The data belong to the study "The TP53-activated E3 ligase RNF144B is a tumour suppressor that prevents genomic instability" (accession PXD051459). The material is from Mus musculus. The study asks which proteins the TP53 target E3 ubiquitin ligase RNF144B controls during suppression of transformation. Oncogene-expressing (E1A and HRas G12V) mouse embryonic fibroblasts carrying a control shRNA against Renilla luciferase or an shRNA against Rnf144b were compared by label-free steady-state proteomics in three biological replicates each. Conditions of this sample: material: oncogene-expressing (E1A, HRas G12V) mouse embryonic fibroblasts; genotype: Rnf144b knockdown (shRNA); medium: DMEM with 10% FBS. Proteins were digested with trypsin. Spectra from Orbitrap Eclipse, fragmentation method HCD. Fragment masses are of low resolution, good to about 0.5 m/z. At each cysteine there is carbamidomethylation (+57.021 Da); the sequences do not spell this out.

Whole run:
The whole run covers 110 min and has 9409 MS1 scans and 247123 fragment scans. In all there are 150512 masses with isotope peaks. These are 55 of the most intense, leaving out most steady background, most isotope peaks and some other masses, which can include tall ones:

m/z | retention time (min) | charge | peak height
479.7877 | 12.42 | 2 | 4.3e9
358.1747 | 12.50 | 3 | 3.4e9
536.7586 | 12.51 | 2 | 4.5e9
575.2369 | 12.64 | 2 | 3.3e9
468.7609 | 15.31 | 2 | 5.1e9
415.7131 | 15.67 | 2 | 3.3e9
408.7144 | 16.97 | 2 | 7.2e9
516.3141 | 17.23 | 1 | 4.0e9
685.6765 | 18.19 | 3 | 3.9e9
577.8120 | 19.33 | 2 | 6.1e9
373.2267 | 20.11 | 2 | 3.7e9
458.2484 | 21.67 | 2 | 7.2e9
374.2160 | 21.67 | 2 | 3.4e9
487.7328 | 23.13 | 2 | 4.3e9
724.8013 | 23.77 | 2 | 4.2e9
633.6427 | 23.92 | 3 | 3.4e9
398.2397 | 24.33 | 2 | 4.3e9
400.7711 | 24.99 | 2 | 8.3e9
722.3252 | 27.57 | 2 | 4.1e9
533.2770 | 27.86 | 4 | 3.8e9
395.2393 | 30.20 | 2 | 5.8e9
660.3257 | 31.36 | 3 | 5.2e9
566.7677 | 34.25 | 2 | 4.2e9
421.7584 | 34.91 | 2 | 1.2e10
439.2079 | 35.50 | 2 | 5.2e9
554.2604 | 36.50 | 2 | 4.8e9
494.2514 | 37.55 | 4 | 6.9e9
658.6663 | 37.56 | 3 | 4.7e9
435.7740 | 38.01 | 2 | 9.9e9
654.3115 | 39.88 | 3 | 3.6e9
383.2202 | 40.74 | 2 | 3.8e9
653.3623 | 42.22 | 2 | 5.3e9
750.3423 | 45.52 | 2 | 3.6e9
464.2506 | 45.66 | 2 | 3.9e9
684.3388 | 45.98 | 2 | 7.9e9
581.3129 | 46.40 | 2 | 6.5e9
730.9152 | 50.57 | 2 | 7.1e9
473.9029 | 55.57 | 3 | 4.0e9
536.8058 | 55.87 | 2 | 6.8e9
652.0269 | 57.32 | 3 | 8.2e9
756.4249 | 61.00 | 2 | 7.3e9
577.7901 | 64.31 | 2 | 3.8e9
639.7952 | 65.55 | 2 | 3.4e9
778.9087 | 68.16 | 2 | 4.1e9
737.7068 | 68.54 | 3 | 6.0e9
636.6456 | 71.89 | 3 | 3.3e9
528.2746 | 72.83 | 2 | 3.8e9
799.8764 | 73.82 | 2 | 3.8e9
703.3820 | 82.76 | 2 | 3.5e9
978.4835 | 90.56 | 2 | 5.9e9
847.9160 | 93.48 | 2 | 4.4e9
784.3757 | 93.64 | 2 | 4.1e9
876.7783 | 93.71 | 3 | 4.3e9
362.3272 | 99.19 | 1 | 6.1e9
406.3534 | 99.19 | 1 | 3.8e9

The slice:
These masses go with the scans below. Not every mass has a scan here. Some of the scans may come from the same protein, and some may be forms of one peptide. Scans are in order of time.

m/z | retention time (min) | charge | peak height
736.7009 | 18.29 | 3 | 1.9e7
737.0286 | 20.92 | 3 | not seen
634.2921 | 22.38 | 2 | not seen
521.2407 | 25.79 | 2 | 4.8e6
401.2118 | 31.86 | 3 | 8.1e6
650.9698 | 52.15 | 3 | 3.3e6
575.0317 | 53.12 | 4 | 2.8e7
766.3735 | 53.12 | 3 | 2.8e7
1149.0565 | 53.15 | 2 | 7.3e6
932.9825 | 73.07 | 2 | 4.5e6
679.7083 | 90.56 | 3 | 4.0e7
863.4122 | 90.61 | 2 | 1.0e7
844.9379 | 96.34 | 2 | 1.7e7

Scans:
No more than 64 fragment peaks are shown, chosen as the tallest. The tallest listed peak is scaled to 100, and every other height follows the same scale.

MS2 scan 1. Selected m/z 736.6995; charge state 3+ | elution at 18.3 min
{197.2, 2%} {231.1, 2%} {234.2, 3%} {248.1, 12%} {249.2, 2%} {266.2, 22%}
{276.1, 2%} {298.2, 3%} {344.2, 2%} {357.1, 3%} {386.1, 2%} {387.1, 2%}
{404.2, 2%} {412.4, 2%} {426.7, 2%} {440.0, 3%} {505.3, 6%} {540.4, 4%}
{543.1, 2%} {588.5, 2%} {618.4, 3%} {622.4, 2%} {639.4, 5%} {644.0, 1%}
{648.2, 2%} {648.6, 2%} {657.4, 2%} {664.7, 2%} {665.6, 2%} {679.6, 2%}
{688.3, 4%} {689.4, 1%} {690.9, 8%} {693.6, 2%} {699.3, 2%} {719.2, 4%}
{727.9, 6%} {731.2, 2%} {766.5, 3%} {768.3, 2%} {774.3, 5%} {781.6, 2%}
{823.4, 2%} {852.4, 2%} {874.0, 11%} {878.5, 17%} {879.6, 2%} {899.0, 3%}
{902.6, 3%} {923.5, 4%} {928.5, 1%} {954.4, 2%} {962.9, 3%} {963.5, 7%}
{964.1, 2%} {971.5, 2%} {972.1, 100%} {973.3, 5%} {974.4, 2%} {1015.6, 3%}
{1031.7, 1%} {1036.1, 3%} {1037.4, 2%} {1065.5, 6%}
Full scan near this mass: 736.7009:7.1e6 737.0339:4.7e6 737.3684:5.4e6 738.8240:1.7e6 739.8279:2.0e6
Match: HKPVTNQVECHPYLTQEK
How sure: 0.99
From: Aldose reductase-related protein 2 (Akr1b8, P45377)
Fragment assignments: [(404.2, "y3+ +QEK"), (505.3, "y4+ +T"), (618.4, "y5+ +L"), (878.5, "y7+ +PY"), (440.0, "y7++"), (766.5, "y12++"), (874.0, "y14++ +TN"), (923.5, "y15++ +V"), (972.1, "y16++ +P"), (1036.1, "y17++ +K"), (266.2, "b2+ +HK"), (248.1, "b2-H2O+"), (879.6, "y7+ M+1")]

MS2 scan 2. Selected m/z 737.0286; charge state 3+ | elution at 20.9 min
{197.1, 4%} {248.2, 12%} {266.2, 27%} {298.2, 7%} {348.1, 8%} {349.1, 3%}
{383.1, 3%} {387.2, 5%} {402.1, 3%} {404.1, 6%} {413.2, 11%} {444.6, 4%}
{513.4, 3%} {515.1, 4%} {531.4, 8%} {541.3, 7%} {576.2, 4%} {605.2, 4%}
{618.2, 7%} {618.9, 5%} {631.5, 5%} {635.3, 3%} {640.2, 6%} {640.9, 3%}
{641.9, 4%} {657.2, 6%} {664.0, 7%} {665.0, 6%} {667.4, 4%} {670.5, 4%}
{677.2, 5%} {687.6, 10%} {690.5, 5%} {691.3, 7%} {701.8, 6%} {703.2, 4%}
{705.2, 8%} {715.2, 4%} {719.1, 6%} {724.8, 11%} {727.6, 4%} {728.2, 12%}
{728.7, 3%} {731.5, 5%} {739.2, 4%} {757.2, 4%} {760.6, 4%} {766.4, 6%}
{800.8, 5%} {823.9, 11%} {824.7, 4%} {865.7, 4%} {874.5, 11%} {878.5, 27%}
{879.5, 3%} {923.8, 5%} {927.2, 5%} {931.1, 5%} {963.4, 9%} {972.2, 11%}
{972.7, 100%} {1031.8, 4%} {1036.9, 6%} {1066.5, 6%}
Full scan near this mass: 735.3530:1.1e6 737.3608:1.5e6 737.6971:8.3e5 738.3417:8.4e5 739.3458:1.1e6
Relative to scan 1, the neutral mass is about 0.99 Da heavier. Shared peaks include scan 1's b2+, y3+, y5+, y7+, y12++ and y14++.
Match: HKPVTN[+0.9840]QVECHPYLTQEK
How sure: 0.80
Also possible: HKPVTNQ[+0.9840]VECHPYLTQEK, probability 0.10
From: Aldose reductase-related protein 2 (Akr1b8, P45377)
Fragment assignments for the leading candidate: [(404.1, "y3+ +QEK"), (618.2, "y5+ +LT"), (878.5, "y7+ +PY"), (766.4, "y12++"), (823.9, "y13++ +N[+0.9840]"), (874.5, "y14++ +T"), (972.7, "y16++ +PV"), (266.2, "b2+ +HK"), (963.4, "y16-H2O++"), (248.2, "b2-H2O+"), (879.5, "y7+ M+1")]

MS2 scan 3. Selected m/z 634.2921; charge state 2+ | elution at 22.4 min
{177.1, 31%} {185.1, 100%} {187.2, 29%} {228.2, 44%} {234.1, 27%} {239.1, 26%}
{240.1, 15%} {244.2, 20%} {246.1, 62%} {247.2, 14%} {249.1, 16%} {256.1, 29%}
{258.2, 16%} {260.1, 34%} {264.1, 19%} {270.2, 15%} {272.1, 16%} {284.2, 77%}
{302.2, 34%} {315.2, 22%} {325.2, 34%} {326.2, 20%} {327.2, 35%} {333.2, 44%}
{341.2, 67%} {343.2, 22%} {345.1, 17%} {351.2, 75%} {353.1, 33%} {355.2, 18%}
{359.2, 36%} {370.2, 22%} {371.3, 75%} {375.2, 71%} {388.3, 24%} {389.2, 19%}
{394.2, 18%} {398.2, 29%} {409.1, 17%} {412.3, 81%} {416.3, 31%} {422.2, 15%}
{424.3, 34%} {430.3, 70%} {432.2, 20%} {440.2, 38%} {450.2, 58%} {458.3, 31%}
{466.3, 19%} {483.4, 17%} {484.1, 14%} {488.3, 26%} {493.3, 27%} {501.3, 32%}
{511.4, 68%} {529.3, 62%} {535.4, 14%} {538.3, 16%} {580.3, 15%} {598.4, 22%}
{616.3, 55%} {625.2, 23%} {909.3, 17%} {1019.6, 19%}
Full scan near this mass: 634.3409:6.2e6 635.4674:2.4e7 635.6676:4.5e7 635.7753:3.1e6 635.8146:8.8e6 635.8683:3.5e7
Match: [-17.0265]-QHCEAQDGVIK
How sure: 0.90
From: Bromodomain adjacent to zinc finger domain protein 1A (Baz1a, O88379)
Fragment assignments: [(260.1, "y2+ +IK"), (359.2, "y3+ +V"), (416.3, "y4+ +G"), (430.3, "y8++"), (1019.6, "y9+ +C"), (249.1, "b2+ +[-17.0265]-QH"), (409.1, "b3+ +C"), (538.3, "b4+ +E"), (909.3, "b8+"), (341.2, "y3-H2O+"), (398.2, "y4-H2O+"), (625.2, "p-H2O++")]

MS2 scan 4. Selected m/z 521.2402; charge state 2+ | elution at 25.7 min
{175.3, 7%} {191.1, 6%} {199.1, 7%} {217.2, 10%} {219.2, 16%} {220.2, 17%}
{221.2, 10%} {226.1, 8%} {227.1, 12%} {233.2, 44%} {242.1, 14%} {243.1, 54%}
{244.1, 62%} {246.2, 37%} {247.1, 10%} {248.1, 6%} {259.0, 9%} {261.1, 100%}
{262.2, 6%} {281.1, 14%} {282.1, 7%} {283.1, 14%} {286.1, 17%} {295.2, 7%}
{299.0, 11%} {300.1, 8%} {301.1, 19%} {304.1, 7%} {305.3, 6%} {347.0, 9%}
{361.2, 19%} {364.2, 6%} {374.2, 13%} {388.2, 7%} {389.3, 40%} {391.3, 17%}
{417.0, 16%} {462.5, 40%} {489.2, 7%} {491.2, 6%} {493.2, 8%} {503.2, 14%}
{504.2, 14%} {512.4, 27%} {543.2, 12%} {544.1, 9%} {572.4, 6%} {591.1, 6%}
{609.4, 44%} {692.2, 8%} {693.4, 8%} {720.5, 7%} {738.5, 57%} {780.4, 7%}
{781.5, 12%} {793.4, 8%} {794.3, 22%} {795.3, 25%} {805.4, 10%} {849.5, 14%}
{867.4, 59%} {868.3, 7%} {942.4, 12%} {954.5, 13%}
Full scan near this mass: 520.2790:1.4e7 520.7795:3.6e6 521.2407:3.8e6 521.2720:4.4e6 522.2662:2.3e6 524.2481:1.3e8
Match: SSEEFTDVK
How sure: 0.99
From: U3 small nucleolar RNA-associated protein 25 homolog (Utp25, Q8BTT6)
Fragment assignments: [(246.2, "y2+ +VK"), (361.2, "y3+ +D"), (462.5, "y4+ +T"), (609.4, "y5+ +F"), (738.5, "y6+ +E"), (867.4, "y7+ +E"), (954.5, "y8+ +S"), (175.3, "b2+ +SS"), (304.1, "b3+ +E"), (720.5, "y6-H2O+"), (849.5, "y7-H2O+"), (286.1, "b3-H2O+"), (512.4, "p-H2O++"), (868.3, "y7+ M+1")]

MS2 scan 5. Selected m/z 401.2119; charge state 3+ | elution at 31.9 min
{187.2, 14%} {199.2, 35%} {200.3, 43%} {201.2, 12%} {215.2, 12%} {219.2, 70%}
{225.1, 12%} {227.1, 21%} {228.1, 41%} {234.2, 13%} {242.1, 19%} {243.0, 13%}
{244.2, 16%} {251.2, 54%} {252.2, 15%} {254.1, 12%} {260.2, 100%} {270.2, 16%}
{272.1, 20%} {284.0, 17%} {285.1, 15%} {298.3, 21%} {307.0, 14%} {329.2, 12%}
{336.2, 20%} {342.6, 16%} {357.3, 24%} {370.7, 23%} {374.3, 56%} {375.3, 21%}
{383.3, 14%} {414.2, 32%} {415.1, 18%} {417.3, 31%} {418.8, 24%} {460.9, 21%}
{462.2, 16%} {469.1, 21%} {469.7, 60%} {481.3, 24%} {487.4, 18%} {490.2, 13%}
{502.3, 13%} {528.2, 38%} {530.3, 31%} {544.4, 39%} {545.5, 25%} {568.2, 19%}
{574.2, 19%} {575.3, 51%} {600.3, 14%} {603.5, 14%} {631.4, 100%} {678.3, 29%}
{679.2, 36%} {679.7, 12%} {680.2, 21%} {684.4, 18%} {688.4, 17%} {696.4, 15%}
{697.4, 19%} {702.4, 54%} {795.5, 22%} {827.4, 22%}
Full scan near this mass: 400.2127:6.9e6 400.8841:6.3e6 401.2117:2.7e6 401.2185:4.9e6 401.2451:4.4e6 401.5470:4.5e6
Match: FVQSHLDDLK
How sure: 0.99
From: RRP12-like protein (Rrp12, Q6P5B0)
Fragment assignments: [(260.2, "y2+ +LK"), (490.2, "y4+ +DD"), (603.5, "y5+ +L"), (370.7, "y6++ +H"), (462.2, "b4+"), (219.2, "a2+"), (414.2, "y7++ or b7++"), (528.2, "b9++ or y9++"), (827.4, "y7+ or b7+")]

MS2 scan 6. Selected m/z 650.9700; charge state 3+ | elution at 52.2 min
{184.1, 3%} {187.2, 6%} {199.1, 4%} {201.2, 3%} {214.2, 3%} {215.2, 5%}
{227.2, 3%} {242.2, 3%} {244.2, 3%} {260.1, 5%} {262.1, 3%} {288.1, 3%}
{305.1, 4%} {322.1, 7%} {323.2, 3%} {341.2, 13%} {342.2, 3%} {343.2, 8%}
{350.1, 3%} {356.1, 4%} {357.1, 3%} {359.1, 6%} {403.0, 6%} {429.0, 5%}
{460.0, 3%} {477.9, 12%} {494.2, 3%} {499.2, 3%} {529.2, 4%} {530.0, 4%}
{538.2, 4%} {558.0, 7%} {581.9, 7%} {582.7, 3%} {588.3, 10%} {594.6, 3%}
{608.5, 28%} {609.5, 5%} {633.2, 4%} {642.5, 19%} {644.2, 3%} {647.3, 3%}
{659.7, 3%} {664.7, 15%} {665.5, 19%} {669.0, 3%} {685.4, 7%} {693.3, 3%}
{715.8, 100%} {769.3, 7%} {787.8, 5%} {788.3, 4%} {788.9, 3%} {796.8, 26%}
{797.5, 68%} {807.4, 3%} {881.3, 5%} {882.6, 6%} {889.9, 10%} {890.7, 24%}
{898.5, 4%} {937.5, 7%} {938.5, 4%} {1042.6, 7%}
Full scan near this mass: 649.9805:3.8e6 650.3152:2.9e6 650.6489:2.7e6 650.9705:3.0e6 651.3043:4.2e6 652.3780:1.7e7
Match: ATWYTLTCPGDRPCPR
How sure: 0.99
From: Rab9 effector protein with kelch motifs (Rabepk, Q8VCH5)
Fragment assignments: [(529.2, "y4+"), (685.4, "y5+ +R"), (477.9, "y8++ +PGD"), (558.0, "y9++ +C"), (608.5, "y10++ +T"), (664.7, "y11++ +L"), (715.8, "y12++ +T"), (796.8, "y13++ +Y"), (889.9, "y14++ +W"), (359.1, "b3+ +ATW"), (341.2, "b3-H2O+")]

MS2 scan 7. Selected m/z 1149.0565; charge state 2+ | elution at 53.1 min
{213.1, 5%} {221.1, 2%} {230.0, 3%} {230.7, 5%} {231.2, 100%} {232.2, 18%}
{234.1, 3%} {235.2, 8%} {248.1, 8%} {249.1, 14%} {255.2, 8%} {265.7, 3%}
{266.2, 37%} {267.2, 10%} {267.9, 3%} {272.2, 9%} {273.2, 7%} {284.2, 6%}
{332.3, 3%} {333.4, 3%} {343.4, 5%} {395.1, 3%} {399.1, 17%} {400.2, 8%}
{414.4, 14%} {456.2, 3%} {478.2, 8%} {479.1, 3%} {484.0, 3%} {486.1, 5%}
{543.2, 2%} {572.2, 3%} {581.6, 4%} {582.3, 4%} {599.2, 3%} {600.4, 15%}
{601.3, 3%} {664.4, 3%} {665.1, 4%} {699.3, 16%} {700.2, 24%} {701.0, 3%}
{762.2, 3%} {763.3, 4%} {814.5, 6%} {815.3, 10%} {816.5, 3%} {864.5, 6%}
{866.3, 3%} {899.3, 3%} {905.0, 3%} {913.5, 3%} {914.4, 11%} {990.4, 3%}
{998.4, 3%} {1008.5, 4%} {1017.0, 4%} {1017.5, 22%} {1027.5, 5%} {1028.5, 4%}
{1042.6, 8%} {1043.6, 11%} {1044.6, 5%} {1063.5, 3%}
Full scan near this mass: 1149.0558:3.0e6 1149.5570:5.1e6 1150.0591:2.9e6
Match: KHPDADSLYVEEVDVGEAAPR
How sure: 0.99
From: Aminoacyl tRNA synthase complex-interacting multifunctional protein 1 (Aimp1, P31230)
Fragment assignments: [(272.2, "y2+ +PR"), (343.4, "y3+ +A"), (414.4, "y4+ +A"), (600.4, "y6+ +GE"), (699.3, "y7+ +V"), (814.5, "y8+ +D"), (913.5, "y9+ +V"), (1042.6, "y10+ +E"), (266.2, "b2+ +KH"), (478.2, "b4+ +PD"), (664.4, "b6+ +AD"), (864.5, "b8+ +SL"), (1027.5, "b9+ +Y"), (255.2, "y2-NH3+"), (582.3, "y6-H2O+"), (248.1, "b2-H2O+"), (249.1, "b2-NH3+"), (479.1, "b4+ M+1"), (601.3, "y6+ M+1")]

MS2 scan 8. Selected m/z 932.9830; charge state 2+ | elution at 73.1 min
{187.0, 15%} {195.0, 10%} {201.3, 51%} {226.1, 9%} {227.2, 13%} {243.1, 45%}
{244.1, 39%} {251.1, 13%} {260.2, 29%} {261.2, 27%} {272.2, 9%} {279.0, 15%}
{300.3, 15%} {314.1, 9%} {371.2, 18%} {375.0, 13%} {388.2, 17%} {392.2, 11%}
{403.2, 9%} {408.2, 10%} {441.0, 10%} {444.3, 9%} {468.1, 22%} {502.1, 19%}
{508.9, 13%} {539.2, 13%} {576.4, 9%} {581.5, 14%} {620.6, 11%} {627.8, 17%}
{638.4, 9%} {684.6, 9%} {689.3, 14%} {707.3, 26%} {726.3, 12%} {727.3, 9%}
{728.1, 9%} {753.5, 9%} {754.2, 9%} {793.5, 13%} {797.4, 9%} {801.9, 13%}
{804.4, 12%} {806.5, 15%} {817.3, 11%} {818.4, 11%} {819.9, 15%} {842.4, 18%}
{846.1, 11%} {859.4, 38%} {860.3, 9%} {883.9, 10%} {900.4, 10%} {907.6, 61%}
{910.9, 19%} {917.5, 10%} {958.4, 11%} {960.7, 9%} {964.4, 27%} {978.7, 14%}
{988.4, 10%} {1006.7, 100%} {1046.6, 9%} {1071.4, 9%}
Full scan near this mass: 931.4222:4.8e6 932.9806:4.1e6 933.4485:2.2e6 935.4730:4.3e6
Match: TVVSGLVNHVPLEQMQN
How sure: 0.90
From: Aminoacyl tRNA synthase complex-interacting multifunctional protein 1 (Aimp1, P31230)
Fragment assignments: [(261.2, "y2+ +QN"), (392.2, "y3+ +M"), (859.4, "y7+"), (201.3, "b2+ +TV"), (300.3, "b3+ +V"), (444.3, "b5+ +SG"), (907.6, "b9+"), (1006.7, "b10+ +V"), (243.1, "y2-H2O+"), (842.4, "y7-NH3+"), (753.5, "b8-NH3+"), (272.2, "a3+"), (978.7, "a10+"), (860.3, "y7+ M+1")]

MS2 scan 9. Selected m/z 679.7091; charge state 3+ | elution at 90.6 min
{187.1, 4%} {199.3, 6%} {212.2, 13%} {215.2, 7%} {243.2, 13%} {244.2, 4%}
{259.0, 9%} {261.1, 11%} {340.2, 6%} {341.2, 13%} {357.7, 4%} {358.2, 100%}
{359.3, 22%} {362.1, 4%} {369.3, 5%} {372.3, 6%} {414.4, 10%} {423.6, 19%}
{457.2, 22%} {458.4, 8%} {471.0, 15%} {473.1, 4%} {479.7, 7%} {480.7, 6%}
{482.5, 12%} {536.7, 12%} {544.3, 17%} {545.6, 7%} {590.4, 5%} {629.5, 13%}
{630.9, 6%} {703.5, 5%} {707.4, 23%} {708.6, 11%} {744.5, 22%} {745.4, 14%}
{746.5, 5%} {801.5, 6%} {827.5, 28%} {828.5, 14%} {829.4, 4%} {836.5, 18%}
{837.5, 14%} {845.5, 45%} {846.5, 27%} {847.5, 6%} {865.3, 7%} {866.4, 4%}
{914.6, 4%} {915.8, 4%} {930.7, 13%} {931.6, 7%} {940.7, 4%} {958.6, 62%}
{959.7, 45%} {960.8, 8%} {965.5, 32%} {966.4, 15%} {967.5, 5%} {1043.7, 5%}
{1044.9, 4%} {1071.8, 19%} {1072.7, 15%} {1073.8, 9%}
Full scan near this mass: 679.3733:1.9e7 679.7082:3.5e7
Match: RIVLFDTLLEEYSVPNK selected as M+1
How sure: 0.99
From: CAAX prenyl protease 1 homolog (Zmpste24, Q80W54)
Fragment assignments: [(261.1, "y2+ +NK"), (358.2, "y3+ +P"), (457.2, "y4+ +V"), (544.3, "y5+ +S"), (707.4, "y6+ +Y"), (836.5, "y7+ +E"), (965.5, "y8+ +E"), (369.3, "b3+ +RIV"), (482.5, "b4+ +L"), (629.5, "b5+ +F"), (744.5, "b6+ +D"), (845.5, "b7+ +T"), (423.6, "b7++"), (958.6, "b8+ +L"), (1071.8, "b9+ +L"), (536.7, "b9++"), (243.2, "y2-H2O+"), (340.2, "y3-H2O+"), (827.5, "b7-H2O+"), (471.0, "b8-H2O++"), (341.2, "y3-NH3+ or a3+"), (359.3, "y3+ M+1"), (458.4, "y4+ M+1"), (708.6, "y6+ M+1"), (828.5, "b7-H2O+ M+1"), (846.5, "b7+ M+1"), (959.7, "b8+ M+1"), (966.4, "y8+ M+1"), (1072.7, "b9+ M+1")]

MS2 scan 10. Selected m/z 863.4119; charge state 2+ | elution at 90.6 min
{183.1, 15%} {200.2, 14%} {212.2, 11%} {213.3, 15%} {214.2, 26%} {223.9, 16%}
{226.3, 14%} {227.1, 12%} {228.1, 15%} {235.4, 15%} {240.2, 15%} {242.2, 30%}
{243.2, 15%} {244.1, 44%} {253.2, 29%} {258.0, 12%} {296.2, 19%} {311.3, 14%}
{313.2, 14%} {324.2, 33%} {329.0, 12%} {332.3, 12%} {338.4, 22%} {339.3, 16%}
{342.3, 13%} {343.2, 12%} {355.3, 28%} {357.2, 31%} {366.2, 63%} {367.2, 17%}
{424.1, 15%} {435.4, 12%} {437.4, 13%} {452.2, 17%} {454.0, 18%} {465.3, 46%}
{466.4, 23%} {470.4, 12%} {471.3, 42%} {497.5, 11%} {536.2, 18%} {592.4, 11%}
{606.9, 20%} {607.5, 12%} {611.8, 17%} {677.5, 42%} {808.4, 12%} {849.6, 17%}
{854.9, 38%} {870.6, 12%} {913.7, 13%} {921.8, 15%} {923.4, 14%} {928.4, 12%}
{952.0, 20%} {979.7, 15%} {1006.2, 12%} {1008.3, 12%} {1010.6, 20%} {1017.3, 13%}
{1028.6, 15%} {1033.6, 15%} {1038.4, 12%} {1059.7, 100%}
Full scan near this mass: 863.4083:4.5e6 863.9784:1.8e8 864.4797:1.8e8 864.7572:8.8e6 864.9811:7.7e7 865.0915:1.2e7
Match: ENIIAFDDMIEPYR
How sure: 0.99
From: Solute carrier family 12 member 2 (Slc12a2, P55012)
Fragment assignments: [(338.4, "y2+ +YR"), (435.4, "y3+ +P"), (677.5, "y5+ +IE"), (808.4, "y6+ +M"), (923.4, "y7+ +D"), (1038.4, "y8+ +D"), (244.1, "b2+ +EN"), (357.2, "b3+ +I"), (470.4, "b4+ +I"), (452.2, "b4-H2O+")]

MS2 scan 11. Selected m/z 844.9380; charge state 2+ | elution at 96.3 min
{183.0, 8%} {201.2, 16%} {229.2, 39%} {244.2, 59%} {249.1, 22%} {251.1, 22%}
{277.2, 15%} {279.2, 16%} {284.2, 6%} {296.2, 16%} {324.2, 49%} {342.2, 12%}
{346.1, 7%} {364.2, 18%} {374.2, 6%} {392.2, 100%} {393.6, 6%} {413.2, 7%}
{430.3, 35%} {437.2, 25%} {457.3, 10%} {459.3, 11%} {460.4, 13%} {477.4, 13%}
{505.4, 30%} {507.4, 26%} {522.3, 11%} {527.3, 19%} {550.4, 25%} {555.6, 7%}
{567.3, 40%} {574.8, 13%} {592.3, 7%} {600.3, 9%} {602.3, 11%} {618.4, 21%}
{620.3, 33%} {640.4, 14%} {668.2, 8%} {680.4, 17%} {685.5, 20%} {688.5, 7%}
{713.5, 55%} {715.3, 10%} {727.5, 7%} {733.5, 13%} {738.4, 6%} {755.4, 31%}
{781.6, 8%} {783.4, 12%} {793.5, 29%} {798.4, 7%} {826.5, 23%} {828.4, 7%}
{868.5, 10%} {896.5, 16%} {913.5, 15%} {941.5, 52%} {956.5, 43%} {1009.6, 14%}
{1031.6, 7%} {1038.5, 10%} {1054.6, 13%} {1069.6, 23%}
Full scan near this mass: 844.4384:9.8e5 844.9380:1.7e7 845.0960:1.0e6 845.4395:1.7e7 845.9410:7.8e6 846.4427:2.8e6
Match: LDYLDLYLIHWPQ
How sure: 0.99
From: Aldose reductase-related protein 2 (Akr1b8, P45377)
Fragment assignments: [(244.2, "y2+ +PQ"), (430.3, "y3+ +W"), (567.3, "y4+ +H"), (680.4, "y5+ +I"), (793.5, "y6+ +L"), (956.5, "y7+ +Y"), (1069.6, "y8+ +L"), (229.2, "b2+ +LD"), (392.2, "b3+ +Y"), (505.4, "b4+ +L"), (620.3, "b5+ +D"), (733.5, "b6+ +L"), (896.5, "b7+ +Y"), (1009.6, "b8+ +L"), (413.2, "y3-NH3+"), (374.2, "b3-H2O+"), (602.3, "b5-H2O+"), (715.3, "b6-H2O+"), (201.2, "a2+"), (364.2, "a3+"), (477.4, "a4+"), (592.3, "a5+"), (868.5, "a7+")]

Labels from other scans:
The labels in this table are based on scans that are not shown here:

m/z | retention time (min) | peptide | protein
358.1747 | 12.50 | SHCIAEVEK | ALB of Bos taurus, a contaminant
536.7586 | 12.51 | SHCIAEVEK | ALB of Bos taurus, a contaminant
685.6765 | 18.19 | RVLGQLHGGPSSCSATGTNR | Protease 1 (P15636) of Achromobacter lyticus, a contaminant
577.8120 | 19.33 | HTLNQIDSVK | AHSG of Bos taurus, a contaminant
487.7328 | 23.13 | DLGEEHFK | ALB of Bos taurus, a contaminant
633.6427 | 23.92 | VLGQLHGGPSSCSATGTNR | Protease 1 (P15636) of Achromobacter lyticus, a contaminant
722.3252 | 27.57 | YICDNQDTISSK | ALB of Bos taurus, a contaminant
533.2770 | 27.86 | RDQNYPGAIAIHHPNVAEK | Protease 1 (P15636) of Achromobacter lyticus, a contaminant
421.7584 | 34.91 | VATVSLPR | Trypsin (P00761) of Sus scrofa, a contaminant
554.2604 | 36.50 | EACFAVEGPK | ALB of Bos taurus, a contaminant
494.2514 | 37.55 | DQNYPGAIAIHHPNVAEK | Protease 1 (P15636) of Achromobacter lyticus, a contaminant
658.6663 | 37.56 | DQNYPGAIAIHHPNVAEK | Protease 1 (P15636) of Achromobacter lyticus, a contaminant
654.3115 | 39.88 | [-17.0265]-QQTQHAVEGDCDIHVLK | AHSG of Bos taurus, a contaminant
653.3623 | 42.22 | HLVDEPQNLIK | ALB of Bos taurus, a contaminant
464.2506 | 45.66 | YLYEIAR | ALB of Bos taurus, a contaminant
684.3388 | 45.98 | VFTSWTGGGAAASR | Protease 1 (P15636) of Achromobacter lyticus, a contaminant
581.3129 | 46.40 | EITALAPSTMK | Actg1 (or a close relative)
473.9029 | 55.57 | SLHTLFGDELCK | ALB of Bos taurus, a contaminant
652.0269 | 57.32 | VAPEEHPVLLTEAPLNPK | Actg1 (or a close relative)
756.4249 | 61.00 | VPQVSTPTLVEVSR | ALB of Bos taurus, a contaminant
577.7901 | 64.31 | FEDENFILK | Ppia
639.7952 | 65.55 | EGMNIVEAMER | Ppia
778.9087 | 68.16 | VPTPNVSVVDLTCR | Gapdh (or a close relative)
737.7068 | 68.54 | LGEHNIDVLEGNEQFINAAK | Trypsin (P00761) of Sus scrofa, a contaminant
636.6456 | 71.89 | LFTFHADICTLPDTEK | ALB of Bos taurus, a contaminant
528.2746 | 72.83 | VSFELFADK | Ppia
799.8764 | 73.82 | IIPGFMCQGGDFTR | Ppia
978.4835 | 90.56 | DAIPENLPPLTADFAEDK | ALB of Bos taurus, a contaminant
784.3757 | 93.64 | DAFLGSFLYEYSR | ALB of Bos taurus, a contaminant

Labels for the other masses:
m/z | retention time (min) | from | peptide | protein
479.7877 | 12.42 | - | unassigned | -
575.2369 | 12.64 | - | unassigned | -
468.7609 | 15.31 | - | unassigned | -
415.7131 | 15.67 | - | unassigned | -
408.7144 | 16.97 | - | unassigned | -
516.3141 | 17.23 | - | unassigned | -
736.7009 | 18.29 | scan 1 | HKPVTNQVECHPYLTQEK | Akr1b8
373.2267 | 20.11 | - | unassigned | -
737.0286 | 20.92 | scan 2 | HKPVTN[+0.9840]QVECHPYLTQEK (site uncertain) | Akr1b8
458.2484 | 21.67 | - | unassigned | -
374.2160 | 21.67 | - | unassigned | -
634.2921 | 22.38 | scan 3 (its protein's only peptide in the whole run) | [-17.0265]-QHCEAQDGVIK | Baz1a (rests on one peptide)
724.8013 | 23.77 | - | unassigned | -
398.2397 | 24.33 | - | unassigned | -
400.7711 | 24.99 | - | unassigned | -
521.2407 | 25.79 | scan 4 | SSEEFTDVK | Utp25
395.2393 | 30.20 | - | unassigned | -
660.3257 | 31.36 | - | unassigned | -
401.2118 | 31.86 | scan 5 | FVQSHLDDLK | Rrp12
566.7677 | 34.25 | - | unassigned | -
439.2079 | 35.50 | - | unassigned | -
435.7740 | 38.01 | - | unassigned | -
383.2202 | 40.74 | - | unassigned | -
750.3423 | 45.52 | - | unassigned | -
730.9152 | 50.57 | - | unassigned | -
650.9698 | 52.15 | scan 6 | ATWYTLTCPGDRPCPR | Rabepk
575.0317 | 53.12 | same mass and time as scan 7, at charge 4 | KHPDADSLYVEEVDVGEAAPR | Aimp1
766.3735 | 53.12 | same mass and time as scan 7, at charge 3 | KHPDADSLYVEEVDVGEAAPR | Aimp1
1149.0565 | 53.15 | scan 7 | KHPDADSLYVEEVDVGEAAPR | Aimp1
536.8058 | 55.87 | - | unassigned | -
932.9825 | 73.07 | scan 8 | TVVSGLVNHVPLEQMQN | Aimp1
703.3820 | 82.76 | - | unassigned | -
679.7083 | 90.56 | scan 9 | RIVLFDTLLEEYSVPNK selected as M+1 | Zmpste24
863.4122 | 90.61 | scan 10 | ENIIAFDDMIEPYR | Slc12a2
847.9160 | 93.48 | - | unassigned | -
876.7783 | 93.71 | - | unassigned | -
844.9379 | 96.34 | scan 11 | LDYLDLYLIHWPQ | Akr1b8
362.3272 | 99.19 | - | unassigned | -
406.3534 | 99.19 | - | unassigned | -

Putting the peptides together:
- Scans 1, 2 and 11: 2 peptides of Aldose reductase-related protein 2 (Akr1b8, P45377). These scans cover residues 102-114 and 178-195 of its 316 residues.
- Scans 7 and 8: 2 peptides of Aminoacyl tRNA synthase complex-interacting multifunctional protein 1 (Aimp1, P31230). These scans cover residues 165-202 of its 310 residues.